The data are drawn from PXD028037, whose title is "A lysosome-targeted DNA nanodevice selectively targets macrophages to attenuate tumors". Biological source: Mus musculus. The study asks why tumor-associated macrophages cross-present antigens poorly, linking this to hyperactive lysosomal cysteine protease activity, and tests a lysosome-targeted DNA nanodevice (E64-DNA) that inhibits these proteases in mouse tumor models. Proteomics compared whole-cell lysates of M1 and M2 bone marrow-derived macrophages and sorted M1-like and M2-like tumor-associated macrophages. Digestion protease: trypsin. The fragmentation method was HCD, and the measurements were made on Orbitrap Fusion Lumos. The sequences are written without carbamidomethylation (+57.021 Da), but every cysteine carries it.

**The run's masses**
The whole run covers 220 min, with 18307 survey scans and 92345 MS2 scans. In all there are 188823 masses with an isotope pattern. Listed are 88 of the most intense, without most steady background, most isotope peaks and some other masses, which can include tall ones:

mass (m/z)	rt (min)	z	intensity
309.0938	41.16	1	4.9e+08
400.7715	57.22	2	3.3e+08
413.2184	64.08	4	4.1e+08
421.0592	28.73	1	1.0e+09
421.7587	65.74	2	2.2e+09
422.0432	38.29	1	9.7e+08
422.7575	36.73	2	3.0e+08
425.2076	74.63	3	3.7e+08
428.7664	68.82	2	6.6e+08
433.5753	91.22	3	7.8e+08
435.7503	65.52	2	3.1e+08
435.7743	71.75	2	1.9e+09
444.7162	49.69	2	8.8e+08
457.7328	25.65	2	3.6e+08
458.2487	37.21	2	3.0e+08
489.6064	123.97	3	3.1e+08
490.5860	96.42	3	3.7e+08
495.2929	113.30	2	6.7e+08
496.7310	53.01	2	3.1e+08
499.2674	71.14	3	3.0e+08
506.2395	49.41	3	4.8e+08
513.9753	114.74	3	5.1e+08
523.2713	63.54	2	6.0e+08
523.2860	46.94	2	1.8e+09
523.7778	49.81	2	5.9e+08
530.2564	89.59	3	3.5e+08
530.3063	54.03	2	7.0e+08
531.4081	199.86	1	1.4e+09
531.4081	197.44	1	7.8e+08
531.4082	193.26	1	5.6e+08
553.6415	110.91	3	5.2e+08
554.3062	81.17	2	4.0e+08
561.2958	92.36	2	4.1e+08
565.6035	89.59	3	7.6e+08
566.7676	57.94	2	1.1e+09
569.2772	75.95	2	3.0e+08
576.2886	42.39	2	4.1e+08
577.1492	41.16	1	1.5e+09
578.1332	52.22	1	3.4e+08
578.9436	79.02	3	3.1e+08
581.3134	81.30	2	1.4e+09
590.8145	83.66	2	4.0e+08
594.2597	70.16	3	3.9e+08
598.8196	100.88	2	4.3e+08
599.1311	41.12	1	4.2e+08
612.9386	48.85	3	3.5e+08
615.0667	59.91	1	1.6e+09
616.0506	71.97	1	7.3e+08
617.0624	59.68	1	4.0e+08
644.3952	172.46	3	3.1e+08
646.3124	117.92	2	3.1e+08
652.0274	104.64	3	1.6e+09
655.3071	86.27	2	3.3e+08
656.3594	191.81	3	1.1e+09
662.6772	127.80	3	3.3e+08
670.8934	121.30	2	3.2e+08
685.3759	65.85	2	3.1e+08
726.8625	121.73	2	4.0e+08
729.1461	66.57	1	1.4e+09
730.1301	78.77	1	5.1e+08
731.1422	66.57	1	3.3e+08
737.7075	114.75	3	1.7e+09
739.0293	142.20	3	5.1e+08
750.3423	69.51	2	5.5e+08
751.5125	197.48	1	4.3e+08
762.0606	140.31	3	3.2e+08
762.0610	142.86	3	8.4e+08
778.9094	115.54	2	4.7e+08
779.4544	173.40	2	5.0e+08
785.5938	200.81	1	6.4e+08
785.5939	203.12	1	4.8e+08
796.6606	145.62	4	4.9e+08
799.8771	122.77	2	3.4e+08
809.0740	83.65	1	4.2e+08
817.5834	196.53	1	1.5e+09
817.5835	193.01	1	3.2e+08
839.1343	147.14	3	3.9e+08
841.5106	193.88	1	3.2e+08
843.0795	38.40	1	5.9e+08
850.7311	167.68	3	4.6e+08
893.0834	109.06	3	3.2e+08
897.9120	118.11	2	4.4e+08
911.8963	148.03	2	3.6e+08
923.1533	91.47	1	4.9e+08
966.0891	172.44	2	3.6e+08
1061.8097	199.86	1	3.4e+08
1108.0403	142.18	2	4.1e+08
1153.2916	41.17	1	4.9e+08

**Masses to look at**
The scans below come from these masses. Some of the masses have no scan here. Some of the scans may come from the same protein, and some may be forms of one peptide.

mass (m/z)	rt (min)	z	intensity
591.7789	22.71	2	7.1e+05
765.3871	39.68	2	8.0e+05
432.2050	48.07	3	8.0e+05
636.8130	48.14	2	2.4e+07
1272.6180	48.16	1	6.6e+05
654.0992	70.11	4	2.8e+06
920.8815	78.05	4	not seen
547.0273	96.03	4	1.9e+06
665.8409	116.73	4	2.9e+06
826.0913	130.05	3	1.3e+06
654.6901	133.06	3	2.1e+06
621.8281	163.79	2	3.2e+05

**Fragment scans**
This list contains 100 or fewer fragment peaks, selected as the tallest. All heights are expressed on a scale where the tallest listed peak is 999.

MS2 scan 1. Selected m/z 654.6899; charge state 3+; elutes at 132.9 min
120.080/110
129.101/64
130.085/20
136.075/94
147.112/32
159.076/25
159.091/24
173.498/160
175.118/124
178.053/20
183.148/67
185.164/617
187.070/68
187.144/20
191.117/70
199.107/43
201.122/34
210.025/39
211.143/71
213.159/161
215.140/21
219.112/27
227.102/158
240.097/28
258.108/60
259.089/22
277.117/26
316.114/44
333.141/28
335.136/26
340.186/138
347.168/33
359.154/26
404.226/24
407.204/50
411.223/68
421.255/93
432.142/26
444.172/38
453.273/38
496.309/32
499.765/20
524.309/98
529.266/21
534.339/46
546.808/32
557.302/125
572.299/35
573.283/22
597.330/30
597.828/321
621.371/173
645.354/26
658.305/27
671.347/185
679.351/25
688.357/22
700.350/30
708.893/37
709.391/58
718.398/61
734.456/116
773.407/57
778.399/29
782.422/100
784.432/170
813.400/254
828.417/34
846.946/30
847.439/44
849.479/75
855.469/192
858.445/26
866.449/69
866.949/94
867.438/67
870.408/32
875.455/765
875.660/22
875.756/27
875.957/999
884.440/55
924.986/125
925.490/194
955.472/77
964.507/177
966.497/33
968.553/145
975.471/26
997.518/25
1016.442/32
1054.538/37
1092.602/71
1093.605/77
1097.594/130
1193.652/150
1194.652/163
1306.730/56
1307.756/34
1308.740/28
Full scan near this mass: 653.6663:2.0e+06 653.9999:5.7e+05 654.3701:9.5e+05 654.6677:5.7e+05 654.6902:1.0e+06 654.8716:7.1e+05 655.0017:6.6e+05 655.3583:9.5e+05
Peptide call: LVGEEQLTKDDISIFVR, 99%
Protein: Ataxin-10 (Atxn10, P28658)
Assignments: 175.118 (y1), 421.255 (y3), 534.339 (y4), 621.371 (y5), 734.456 (y6), 849.479 (y7), 964.507 (y8), 1092.602 (y9), 546.808 (y9^2), 1193.652 (y10), 597.330 (y10^2), 1306.730 (y11), 782.422 (y13^2), 846.946 (y14^2), 875.455 (y15^2), 924.986 (y16^2), 213.159 (b2), 671.347 (b12^2), 404.226 (y3-NH3), 645.354 (y11-NH3^2), 708.893 (y12-H2O^2), 709.391 (y12-NH3^2), 773.407 (y13-H2O^2), 866.449 (y15-H2O^2), 866.949 (y15-NH3^2), 185.164 (a2), 159.076 (int. GE-CO), 187.070 (int. GE), 187.144 (int. LT-CO), 201.122 (int. IS), 215.140 (int. LT), 240.097 (int. EQ-H2O), 258.108 (int. EQ), 316.114 (int. GEE), 359.154 (int. KDD), 444.172 (int. GEEQ), 120.080 (Imm-F), 875.957 (y15^2+i), 925.490 (y16^2+i), 1093.605 (y9+i), 1194.652 (y10+i)
Probably mixed in: AFQSVFEVVAAPGSPYHR (3+), giving 219.112 (b2), 347.168 (b3), 813.400 (y7), 884.440 (y8), 955.472 (y9), 1054.538 (y10)

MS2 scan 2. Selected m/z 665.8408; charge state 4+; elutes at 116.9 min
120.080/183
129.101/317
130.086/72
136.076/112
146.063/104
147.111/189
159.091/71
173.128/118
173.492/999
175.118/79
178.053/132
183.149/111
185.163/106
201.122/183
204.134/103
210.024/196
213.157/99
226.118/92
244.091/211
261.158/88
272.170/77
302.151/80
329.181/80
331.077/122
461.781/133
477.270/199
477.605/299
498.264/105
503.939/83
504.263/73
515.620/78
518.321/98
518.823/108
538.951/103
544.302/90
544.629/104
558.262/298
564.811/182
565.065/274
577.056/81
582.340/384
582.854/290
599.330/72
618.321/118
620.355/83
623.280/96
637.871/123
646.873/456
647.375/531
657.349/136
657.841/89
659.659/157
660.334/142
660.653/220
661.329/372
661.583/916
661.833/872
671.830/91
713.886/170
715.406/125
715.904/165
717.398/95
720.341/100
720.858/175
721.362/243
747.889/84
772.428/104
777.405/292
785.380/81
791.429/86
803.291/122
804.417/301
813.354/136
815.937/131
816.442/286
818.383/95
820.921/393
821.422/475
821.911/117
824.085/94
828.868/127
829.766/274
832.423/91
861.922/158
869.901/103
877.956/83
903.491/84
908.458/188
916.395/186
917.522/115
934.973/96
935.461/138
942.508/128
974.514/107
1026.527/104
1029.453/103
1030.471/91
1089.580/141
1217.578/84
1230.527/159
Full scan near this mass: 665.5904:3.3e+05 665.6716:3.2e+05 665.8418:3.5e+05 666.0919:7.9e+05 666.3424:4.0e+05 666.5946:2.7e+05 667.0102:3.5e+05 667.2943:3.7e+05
Peptide call: not identified

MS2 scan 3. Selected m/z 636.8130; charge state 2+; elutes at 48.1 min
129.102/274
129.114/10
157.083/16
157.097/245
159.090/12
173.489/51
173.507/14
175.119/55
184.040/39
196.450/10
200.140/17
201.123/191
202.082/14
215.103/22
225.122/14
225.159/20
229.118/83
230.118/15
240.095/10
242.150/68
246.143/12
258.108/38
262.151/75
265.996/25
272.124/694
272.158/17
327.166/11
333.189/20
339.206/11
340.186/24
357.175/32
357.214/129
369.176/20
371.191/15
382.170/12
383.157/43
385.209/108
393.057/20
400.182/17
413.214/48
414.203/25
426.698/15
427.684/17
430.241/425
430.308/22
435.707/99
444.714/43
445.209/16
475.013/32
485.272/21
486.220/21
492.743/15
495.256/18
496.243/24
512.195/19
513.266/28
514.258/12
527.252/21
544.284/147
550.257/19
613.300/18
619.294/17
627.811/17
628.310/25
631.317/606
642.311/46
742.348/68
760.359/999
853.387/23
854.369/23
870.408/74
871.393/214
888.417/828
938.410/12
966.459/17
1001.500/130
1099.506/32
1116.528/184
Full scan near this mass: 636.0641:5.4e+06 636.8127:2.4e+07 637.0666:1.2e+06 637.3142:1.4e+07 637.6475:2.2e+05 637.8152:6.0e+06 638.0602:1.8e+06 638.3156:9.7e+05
Peptide call: GVDLQESNPASR, 99%
Protein: Ras-related protein Rab-5C (Rab5c, P35278)
Assignments: 175.119 (y1), 262.151 (y2), 333.189 (y3), 430.241 (y4), 544.284 (y5), 631.317 (y6), 760.359 (y7), 888.417 (y8), 444.714 (y8^2), 1001.500 (y9), 1116.528 (y10), 157.097 (b2), 272.124 (b3), 385.209 (b4), 513.266 (b5), 642.311 (b6), 413.214 (y4-NH3), 527.252 (y5-NH3), 613.300 (y6-H2O), 742.348 (y7-H2O), 870.408 (y8-H2O), 871.393 (y8-NH3), 435.707 (y8-H2O^2), 492.743 (y9-NH3^2), 1099.506 (y10-NH3), 550.257 (y10-NH3^2), 495.256 (b5-H2O), 496.243 (b5-NH3), 129.102 (a2), 357.214 (a4), 485.272 (a5), 627.811 (parent-H2O^2), 201.123 (int. DL-CO), 202.082 (int. SN), 215.103 (int. VD), 229.118 (int. DL), 242.150 (int. LQ), 258.108 (int. QE), 357.175 (int. DLQ), 371.191 (int. LQE), 486.220 (int. DLQE), 129.114 (Imm-R), 628.310 (parent-H2O^2+i)

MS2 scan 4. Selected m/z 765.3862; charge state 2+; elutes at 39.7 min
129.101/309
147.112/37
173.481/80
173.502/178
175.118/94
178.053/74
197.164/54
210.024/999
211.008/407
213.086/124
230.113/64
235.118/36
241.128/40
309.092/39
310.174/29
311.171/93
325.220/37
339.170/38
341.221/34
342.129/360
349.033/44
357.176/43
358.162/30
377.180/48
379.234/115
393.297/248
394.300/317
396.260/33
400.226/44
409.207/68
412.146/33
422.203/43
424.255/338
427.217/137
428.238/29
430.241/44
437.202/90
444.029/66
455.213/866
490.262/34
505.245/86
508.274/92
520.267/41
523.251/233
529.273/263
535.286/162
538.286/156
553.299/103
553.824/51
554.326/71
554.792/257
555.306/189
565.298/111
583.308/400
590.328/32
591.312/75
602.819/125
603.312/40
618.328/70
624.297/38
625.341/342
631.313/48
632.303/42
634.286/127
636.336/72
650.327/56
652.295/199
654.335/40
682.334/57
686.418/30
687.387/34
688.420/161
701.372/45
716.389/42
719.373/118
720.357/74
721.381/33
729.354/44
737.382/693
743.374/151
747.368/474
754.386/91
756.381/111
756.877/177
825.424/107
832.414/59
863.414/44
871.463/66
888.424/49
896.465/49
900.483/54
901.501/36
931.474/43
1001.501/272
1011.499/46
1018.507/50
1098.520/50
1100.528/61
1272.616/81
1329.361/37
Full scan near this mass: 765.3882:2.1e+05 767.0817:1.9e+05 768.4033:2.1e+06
Against scan 3, this peptide measures about 257.15 Da heavier. Recurring here: that scan's y1, y4, y6, y8 and y9. Shifted by that mass: that scan's b3 to 529.273 (b5 here).
Peptide call: TRGVDLQESNPASR, 90%
Protein: Ras-related protein Rab-5C (Rab5c, P35278)
Assignments: 175.118 (y1), 430.241 (y4), 631.313 (y6), 888.424 (y8), 1001.501 (y9), 1272.616 (y12), 529.273 (b5), 1100.528 (b10), 1098.520 (y10-H2O), 241.128 (b2-NH3), 756.381 (parent-H2O^2), 756.877 (parent-NH3^2)

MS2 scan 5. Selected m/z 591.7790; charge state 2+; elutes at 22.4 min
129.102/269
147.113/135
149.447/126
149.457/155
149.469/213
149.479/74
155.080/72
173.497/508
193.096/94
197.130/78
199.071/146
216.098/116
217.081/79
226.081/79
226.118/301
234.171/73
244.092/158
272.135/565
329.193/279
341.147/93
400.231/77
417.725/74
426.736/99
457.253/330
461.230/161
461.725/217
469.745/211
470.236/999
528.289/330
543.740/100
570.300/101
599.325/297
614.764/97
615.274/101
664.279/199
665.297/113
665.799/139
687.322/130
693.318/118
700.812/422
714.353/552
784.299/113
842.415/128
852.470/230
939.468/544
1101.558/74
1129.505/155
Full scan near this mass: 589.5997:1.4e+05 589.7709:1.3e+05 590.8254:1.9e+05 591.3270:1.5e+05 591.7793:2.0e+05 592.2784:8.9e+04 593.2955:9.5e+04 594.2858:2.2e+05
Peptide call: NEPQN(deam)AAGAPGR, 99%
Protein: Ras-related protein Rab-5C (Rab5c, P35278)
Assignments: 329.193 (y3), 400.231 (y4), 457.253 (y5), 528.289 (y6), 599.325 (y7), 714.353 (y8), 842.415 (y9), 939.468 (y10), 470.236 (y10^2), 244.092 (b2), 341.147 (b3), 461.725 (y10-NH3^2), 226.081 (b2-H2O), 216.098 (a2), 155.080 (int. PG), 226.118 (int. PQ)

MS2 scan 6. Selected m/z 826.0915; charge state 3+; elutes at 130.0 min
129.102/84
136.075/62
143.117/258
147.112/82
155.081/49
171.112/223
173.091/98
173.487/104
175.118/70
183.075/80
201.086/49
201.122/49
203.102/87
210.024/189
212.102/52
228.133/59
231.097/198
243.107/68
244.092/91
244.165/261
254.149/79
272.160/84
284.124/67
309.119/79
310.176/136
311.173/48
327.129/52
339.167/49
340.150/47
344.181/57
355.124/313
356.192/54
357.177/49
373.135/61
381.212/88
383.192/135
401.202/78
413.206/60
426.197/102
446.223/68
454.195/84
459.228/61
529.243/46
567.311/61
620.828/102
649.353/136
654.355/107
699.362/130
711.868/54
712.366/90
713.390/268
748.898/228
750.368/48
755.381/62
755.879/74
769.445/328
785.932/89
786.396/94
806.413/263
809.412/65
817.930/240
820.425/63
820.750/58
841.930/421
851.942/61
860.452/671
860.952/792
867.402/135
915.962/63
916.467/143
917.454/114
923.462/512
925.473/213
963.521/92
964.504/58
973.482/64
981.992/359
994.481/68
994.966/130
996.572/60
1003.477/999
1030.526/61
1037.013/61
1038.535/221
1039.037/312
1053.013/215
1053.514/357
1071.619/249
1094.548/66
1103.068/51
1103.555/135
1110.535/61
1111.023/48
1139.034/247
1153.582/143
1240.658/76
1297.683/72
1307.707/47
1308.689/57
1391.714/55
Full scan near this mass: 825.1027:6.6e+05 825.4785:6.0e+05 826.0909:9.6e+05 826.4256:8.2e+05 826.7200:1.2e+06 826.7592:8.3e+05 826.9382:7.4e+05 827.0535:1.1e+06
Peptide call: AVTELNEPLSN(deam)EDRNLLSVAYK, 80% / AVTELNEPLSNEDRN(deam)LLSVAYK, 20%
These differ only in where the modification sits.
Protein: 14-3-3 protein eta (Ywhah, P68510)
Assignments for the first candidate: 147.112 (y1), 310.176 (y2), 381.212 (y3), 567.311 (y5), 1307.707 (y11), 654.355 (y11^2), 711.868 (y12^2), 755.381 (y13^2), 860.452 (y15^2), 981.992 (y17^2), 1038.535 (y18^2), 1103.068 (y19^2), 1153.582 (y20^2), 171.112 (b2), 272.160 (b3), 401.202 (b4), 129.102 (y1-H2O), 851.942 (y15-NH3^2), 915.962 (y16-H2O^2), 916.467 (y16-NH3^2), 973.482 (y17-NH3^2), 1094.548 (y19-NH3^2), 254.149 (b3-H2O), 383.192 (b4-H2O), 143.117 (a2), 244.165 (a3), 820.425 (parent-NH3^3), 339.167 (int. ELN-H2O), 344.181 (int. TEL), 357.177 (int. ELN), 413.206 (int. PLSN(deam)), 136.075 (Imm-Y), 712.366 (y12^2+i), 755.879 (y13^2+i), 860.952 (y15^2+i), 1039.037 (y18^2+i)

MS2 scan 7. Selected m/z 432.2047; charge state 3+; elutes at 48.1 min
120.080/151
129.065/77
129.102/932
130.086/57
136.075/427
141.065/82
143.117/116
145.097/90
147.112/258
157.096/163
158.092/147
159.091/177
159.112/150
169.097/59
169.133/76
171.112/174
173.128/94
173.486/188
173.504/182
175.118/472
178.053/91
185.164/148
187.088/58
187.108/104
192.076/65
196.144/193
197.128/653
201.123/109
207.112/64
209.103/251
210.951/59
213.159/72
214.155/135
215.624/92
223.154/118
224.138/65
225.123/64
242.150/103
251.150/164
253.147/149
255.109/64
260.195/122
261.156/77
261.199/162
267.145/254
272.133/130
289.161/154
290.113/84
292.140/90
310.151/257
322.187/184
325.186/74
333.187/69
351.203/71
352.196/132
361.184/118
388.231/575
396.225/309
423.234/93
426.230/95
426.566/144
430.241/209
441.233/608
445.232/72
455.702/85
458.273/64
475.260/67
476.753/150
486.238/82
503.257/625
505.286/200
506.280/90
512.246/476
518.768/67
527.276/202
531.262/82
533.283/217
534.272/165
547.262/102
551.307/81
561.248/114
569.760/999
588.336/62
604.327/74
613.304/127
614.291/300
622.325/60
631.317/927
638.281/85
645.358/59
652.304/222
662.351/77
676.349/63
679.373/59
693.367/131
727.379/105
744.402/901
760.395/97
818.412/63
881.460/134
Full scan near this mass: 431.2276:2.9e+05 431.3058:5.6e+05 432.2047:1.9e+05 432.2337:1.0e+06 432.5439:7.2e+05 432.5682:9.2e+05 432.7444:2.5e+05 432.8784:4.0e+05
Compared with scan 3, this peptide measures about 21.98 Da heavier. Recurring here: that scan's b2, y1, y3, y4 and y6. Shifted by that mass, divided by the ion's charge: scan 3's y8^2 to 455.702.
Peptide call: GVDLQESNPASR, carrying a sodium ion in place of a proton (+21.982 Da) at an undetermined site, 90%
Protein: Ras-related protein Rab-5C (Rab5c, P35278)
Assignments: 175.118 (y1), 333.187 (y3), 430.241 (y4), 215.624 (y4^2), 631.317 (y6), 455.702 (y8^2), 512.246 (y9^2), 569.760 (y10^2), 157.096 (b2), 158.092 (y1-NH3), 207.112 (y4-NH3^2), 613.304 (y6-H2O), 614.291 (y6-NH3), 561.248 (y10-NH3^2), 129.102 (a2)

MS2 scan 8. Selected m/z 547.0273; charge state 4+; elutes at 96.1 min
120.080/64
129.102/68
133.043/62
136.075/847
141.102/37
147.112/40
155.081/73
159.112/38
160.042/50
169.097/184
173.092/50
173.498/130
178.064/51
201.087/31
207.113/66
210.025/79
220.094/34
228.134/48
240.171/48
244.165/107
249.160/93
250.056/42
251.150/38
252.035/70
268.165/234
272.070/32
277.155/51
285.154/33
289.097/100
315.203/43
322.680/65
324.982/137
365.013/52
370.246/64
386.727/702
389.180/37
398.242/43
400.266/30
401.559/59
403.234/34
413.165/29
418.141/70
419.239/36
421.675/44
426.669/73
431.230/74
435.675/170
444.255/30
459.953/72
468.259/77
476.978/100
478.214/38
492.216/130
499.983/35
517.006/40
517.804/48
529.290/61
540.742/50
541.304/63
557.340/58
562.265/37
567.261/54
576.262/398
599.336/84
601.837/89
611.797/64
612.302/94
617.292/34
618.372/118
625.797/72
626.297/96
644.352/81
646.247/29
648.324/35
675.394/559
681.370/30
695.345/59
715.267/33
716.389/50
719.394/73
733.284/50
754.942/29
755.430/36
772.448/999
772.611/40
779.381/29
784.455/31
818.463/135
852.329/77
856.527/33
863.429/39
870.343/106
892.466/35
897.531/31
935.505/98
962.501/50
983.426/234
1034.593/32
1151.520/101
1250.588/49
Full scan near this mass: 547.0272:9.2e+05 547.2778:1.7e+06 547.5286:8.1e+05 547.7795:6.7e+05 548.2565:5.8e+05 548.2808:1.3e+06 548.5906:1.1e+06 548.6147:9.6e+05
Peptide call: CQEEVSHIPAVYPGAFRPK, 99%
Protein: H-2 class II histocompatibility antigen gamma chain (Cd74, P04441)
Assignments: 147.112 (y1), 244.165 (y2), 400.266 (y3), 618.372 (y5), 675.394 (y6), 772.448 (y7), 386.727 (y7^2), 935.505 (y8), 468.259 (y8^2), 601.837 (y11^2), 401.559 (y11^3), 289.097 (b2), 418.141 (b3), 646.247 (b5), 733.284 (b6), 870.343 (b7), 435.675 (b7^2), 983.426 (b8), 492.216 (b8^2), 540.742 (b9^2), 1151.520 (b10), 576.262 (b10^2), 1250.588 (b11), 625.797 (b11^2), 129.102 (y1-H2O), 272.070 (b2-NH3), 715.267 (b6-H2O), 852.329 (b7-H2O), 426.669 (b7-H2O^2), 567.261 (b10-H2O^2), 133.043 (a1), 141.102 (int. PA-CO), 155.081 (int. PG), 169.097 (int. PA), 251.150 (int. HI), 268.165 (int. PAV), 389.180 (int. YPGA), 419.239 (int. HIPA), 431.230 (int. PAVY), 529.290 (int. PGAFR), 120.080 (Imm-F), 136.075 (Imm-Y), 626.297 (b11^2+i)

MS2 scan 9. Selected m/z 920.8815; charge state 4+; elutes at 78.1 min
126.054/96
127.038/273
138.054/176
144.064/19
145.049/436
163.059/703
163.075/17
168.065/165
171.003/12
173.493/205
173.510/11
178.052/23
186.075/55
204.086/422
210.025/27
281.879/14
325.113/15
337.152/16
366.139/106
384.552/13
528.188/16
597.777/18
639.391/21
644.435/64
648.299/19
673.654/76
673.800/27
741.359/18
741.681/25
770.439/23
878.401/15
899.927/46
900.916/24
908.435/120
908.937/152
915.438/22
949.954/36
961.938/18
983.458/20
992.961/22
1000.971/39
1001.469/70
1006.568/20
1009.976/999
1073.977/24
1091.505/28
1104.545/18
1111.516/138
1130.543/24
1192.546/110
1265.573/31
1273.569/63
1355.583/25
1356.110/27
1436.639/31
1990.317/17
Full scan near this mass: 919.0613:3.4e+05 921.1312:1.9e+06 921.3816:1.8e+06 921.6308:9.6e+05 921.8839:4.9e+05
Peptide call: YGN(HexNAc2Hex9)MTQDHVMHLLTR, 90%
Protein: H-2 class II histocompatibility antigen gamma chain (Cd74, P04441)
Assignments: 639.391 (y5), 770.439 (y6), 1006.568 (y8), 741.359 (y12^2), 1104.545 (y9-NH3), 138.054 (oxonium HexNAc fragment), 144.064 (oxonium HexNAc fragment), 168.065 (oxonium HexNAc-2H2O), 186.075 (oxonium HexNAc-H2O), 204.086 (oxonium HexNAc), 366.139 (oxonium HexHexNAc), 528.188 (oxonium Hex2HexNAc), 673.654 (Y1^3), 908.435 (Y0^2), 1009.976 (Y1^2), 1111.516 (Y2^2), 1192.546 (Y3^2), 1273.569 (Y4^2), 908.937 (Y0^2+i)

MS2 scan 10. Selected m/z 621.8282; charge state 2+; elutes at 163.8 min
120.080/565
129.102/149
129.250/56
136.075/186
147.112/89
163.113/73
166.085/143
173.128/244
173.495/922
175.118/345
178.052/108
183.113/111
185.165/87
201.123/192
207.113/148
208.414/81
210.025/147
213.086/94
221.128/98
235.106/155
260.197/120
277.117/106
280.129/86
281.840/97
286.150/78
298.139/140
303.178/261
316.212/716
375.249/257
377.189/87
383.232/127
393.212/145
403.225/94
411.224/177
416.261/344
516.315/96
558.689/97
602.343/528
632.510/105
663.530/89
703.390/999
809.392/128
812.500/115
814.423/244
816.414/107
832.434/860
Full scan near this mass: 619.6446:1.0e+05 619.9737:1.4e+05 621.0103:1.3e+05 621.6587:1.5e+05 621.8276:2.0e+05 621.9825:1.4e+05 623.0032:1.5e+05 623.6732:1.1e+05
Peptide call: (pyro)-QVSLETWLQR, 99%
Protein: Signal transducer and activator of transcription 5A (Stat5a, P42230) (or a close relative)
Assignments: 175.118 (y1), 303.178 (y2), 416.261 (y3), 602.343 (y4), 703.390 (y5), 832.434 (y6), 298.139 (b3), 411.224 (b4), 286.150 (y2-NH3), 814.423 (y6-H2O), 280.129 (b3-H2O), 393.212 (b4-H2O), 809.392 (b7-H2O), 183.113 (a2), 383.232 (a4), 173.128 (int. SL-CO), 201.123 (int. SL)

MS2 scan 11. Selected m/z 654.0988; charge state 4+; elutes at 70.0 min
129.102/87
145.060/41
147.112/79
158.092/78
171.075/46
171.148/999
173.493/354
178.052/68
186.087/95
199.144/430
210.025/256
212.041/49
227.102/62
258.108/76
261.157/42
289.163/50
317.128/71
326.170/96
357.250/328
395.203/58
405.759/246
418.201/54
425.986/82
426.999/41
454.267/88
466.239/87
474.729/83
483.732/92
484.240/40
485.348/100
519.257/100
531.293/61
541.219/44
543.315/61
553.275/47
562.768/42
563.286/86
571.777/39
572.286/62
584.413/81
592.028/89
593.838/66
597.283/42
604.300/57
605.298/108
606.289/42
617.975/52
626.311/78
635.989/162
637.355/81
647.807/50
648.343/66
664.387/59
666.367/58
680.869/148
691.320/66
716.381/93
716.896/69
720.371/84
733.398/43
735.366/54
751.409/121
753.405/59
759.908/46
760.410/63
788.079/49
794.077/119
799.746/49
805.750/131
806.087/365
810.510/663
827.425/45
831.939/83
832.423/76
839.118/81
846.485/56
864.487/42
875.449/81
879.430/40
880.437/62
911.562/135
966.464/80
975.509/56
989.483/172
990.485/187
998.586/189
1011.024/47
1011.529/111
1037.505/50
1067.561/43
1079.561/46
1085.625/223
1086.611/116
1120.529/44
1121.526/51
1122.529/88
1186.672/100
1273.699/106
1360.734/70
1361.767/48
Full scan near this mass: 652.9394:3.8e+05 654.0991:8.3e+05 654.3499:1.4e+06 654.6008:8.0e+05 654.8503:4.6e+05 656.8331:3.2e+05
Peptide call: VVASVHASISGSSASSTSSTPEVKPLK, 99%
Protein: Arf-GAP domain and FG repeat-containing protein 1 (Agfg1, Q8K2K6)
Assignments: 147.112 (y1), 357.250 (y3), 485.348 (y4), 584.413 (y5), 810.510 (y7), 405.759 (y7^2), 911.562 (y8), 998.586 (y9), 1085.625 (y10), 543.315 (y10^2), 1186.672 (y11), 593.838 (y11^2), 1273.699 (y12), 637.355 (y12^2), 1360.734 (y13), 680.869 (y13^2), 716.381 (y14^2), 759.908 (y15^2), 831.939 (y17^2), 875.449 (y18^2), 975.509 (y20^2), 1011.024 (y21^2), 1079.561 (y22^2), 805.750 (y25^3), 199.144 (b2), 664.387 (b7), 751.409 (b8), 864.487 (b9), 129.102 (y1-H2O), 733.398 (b8-H2O), 846.485 (b9-H2O), 171.148 (a2), 145.060 (int. SG), 227.102 (int. PE), 326.170 (int. PEV), 395.203 (int. ASVH), 454.267 (int. PEVK), 760.410 (y15^2+i), 806.087 (y25^3+i), 1011.529 (y21^2+i)
Probably mixed in: NAMGCQILENR (2+), giving 186.087 (b2), 289.163 (y2), 317.128 (b3), 531.293 (y4), 989.483 (y8), 1120.529 (y9)

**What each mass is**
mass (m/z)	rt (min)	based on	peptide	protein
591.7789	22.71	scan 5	NEPQN(deam)AAGAPGR	Rab5c
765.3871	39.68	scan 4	TRGVDLQESNPASR	Rab5c
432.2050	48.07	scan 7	GVDLQESNPASR with a sodium ion in place of a proton (+21.982 Da); the site is not settled	Rab5c
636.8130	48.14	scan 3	GVDLQESNPASR	Rab5c
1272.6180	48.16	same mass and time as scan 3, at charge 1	GVDLQESNPASR	Rab5c
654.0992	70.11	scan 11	VVASVHASISGSSASSTSSTPEVKPLK	Agfg1
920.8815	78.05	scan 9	YGN(HexNAc2Hex9)MTQDHVMHLLTR	Cd74
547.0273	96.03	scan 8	CQEEVSHIPAVYPGAFRPK	Cd74
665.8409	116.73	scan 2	not assigned	-
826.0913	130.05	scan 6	AVTELNEPLSN(deam)EDRNLLSVAYK (site uncertain)	Ywhah
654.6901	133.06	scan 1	LVGEEQLTKDDISIFVR	Atxn10
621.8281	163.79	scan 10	(pyro)-QVSLETWLQR	Stat5a (or a close relative)

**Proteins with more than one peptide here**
- Scans 3, 4, 5 and 7: 3 peptides of Ras-related protein Rab-5C (Rab5c, P35278). These scans cover residues 185-210 of its 216 residues.
- Scans 8 and 9: 2 peptides of H-2 class II histocompatibility antigen gamma chain (Cd74, P04441). These scans cover residues 117-131 and 196-214 of its 279 residues.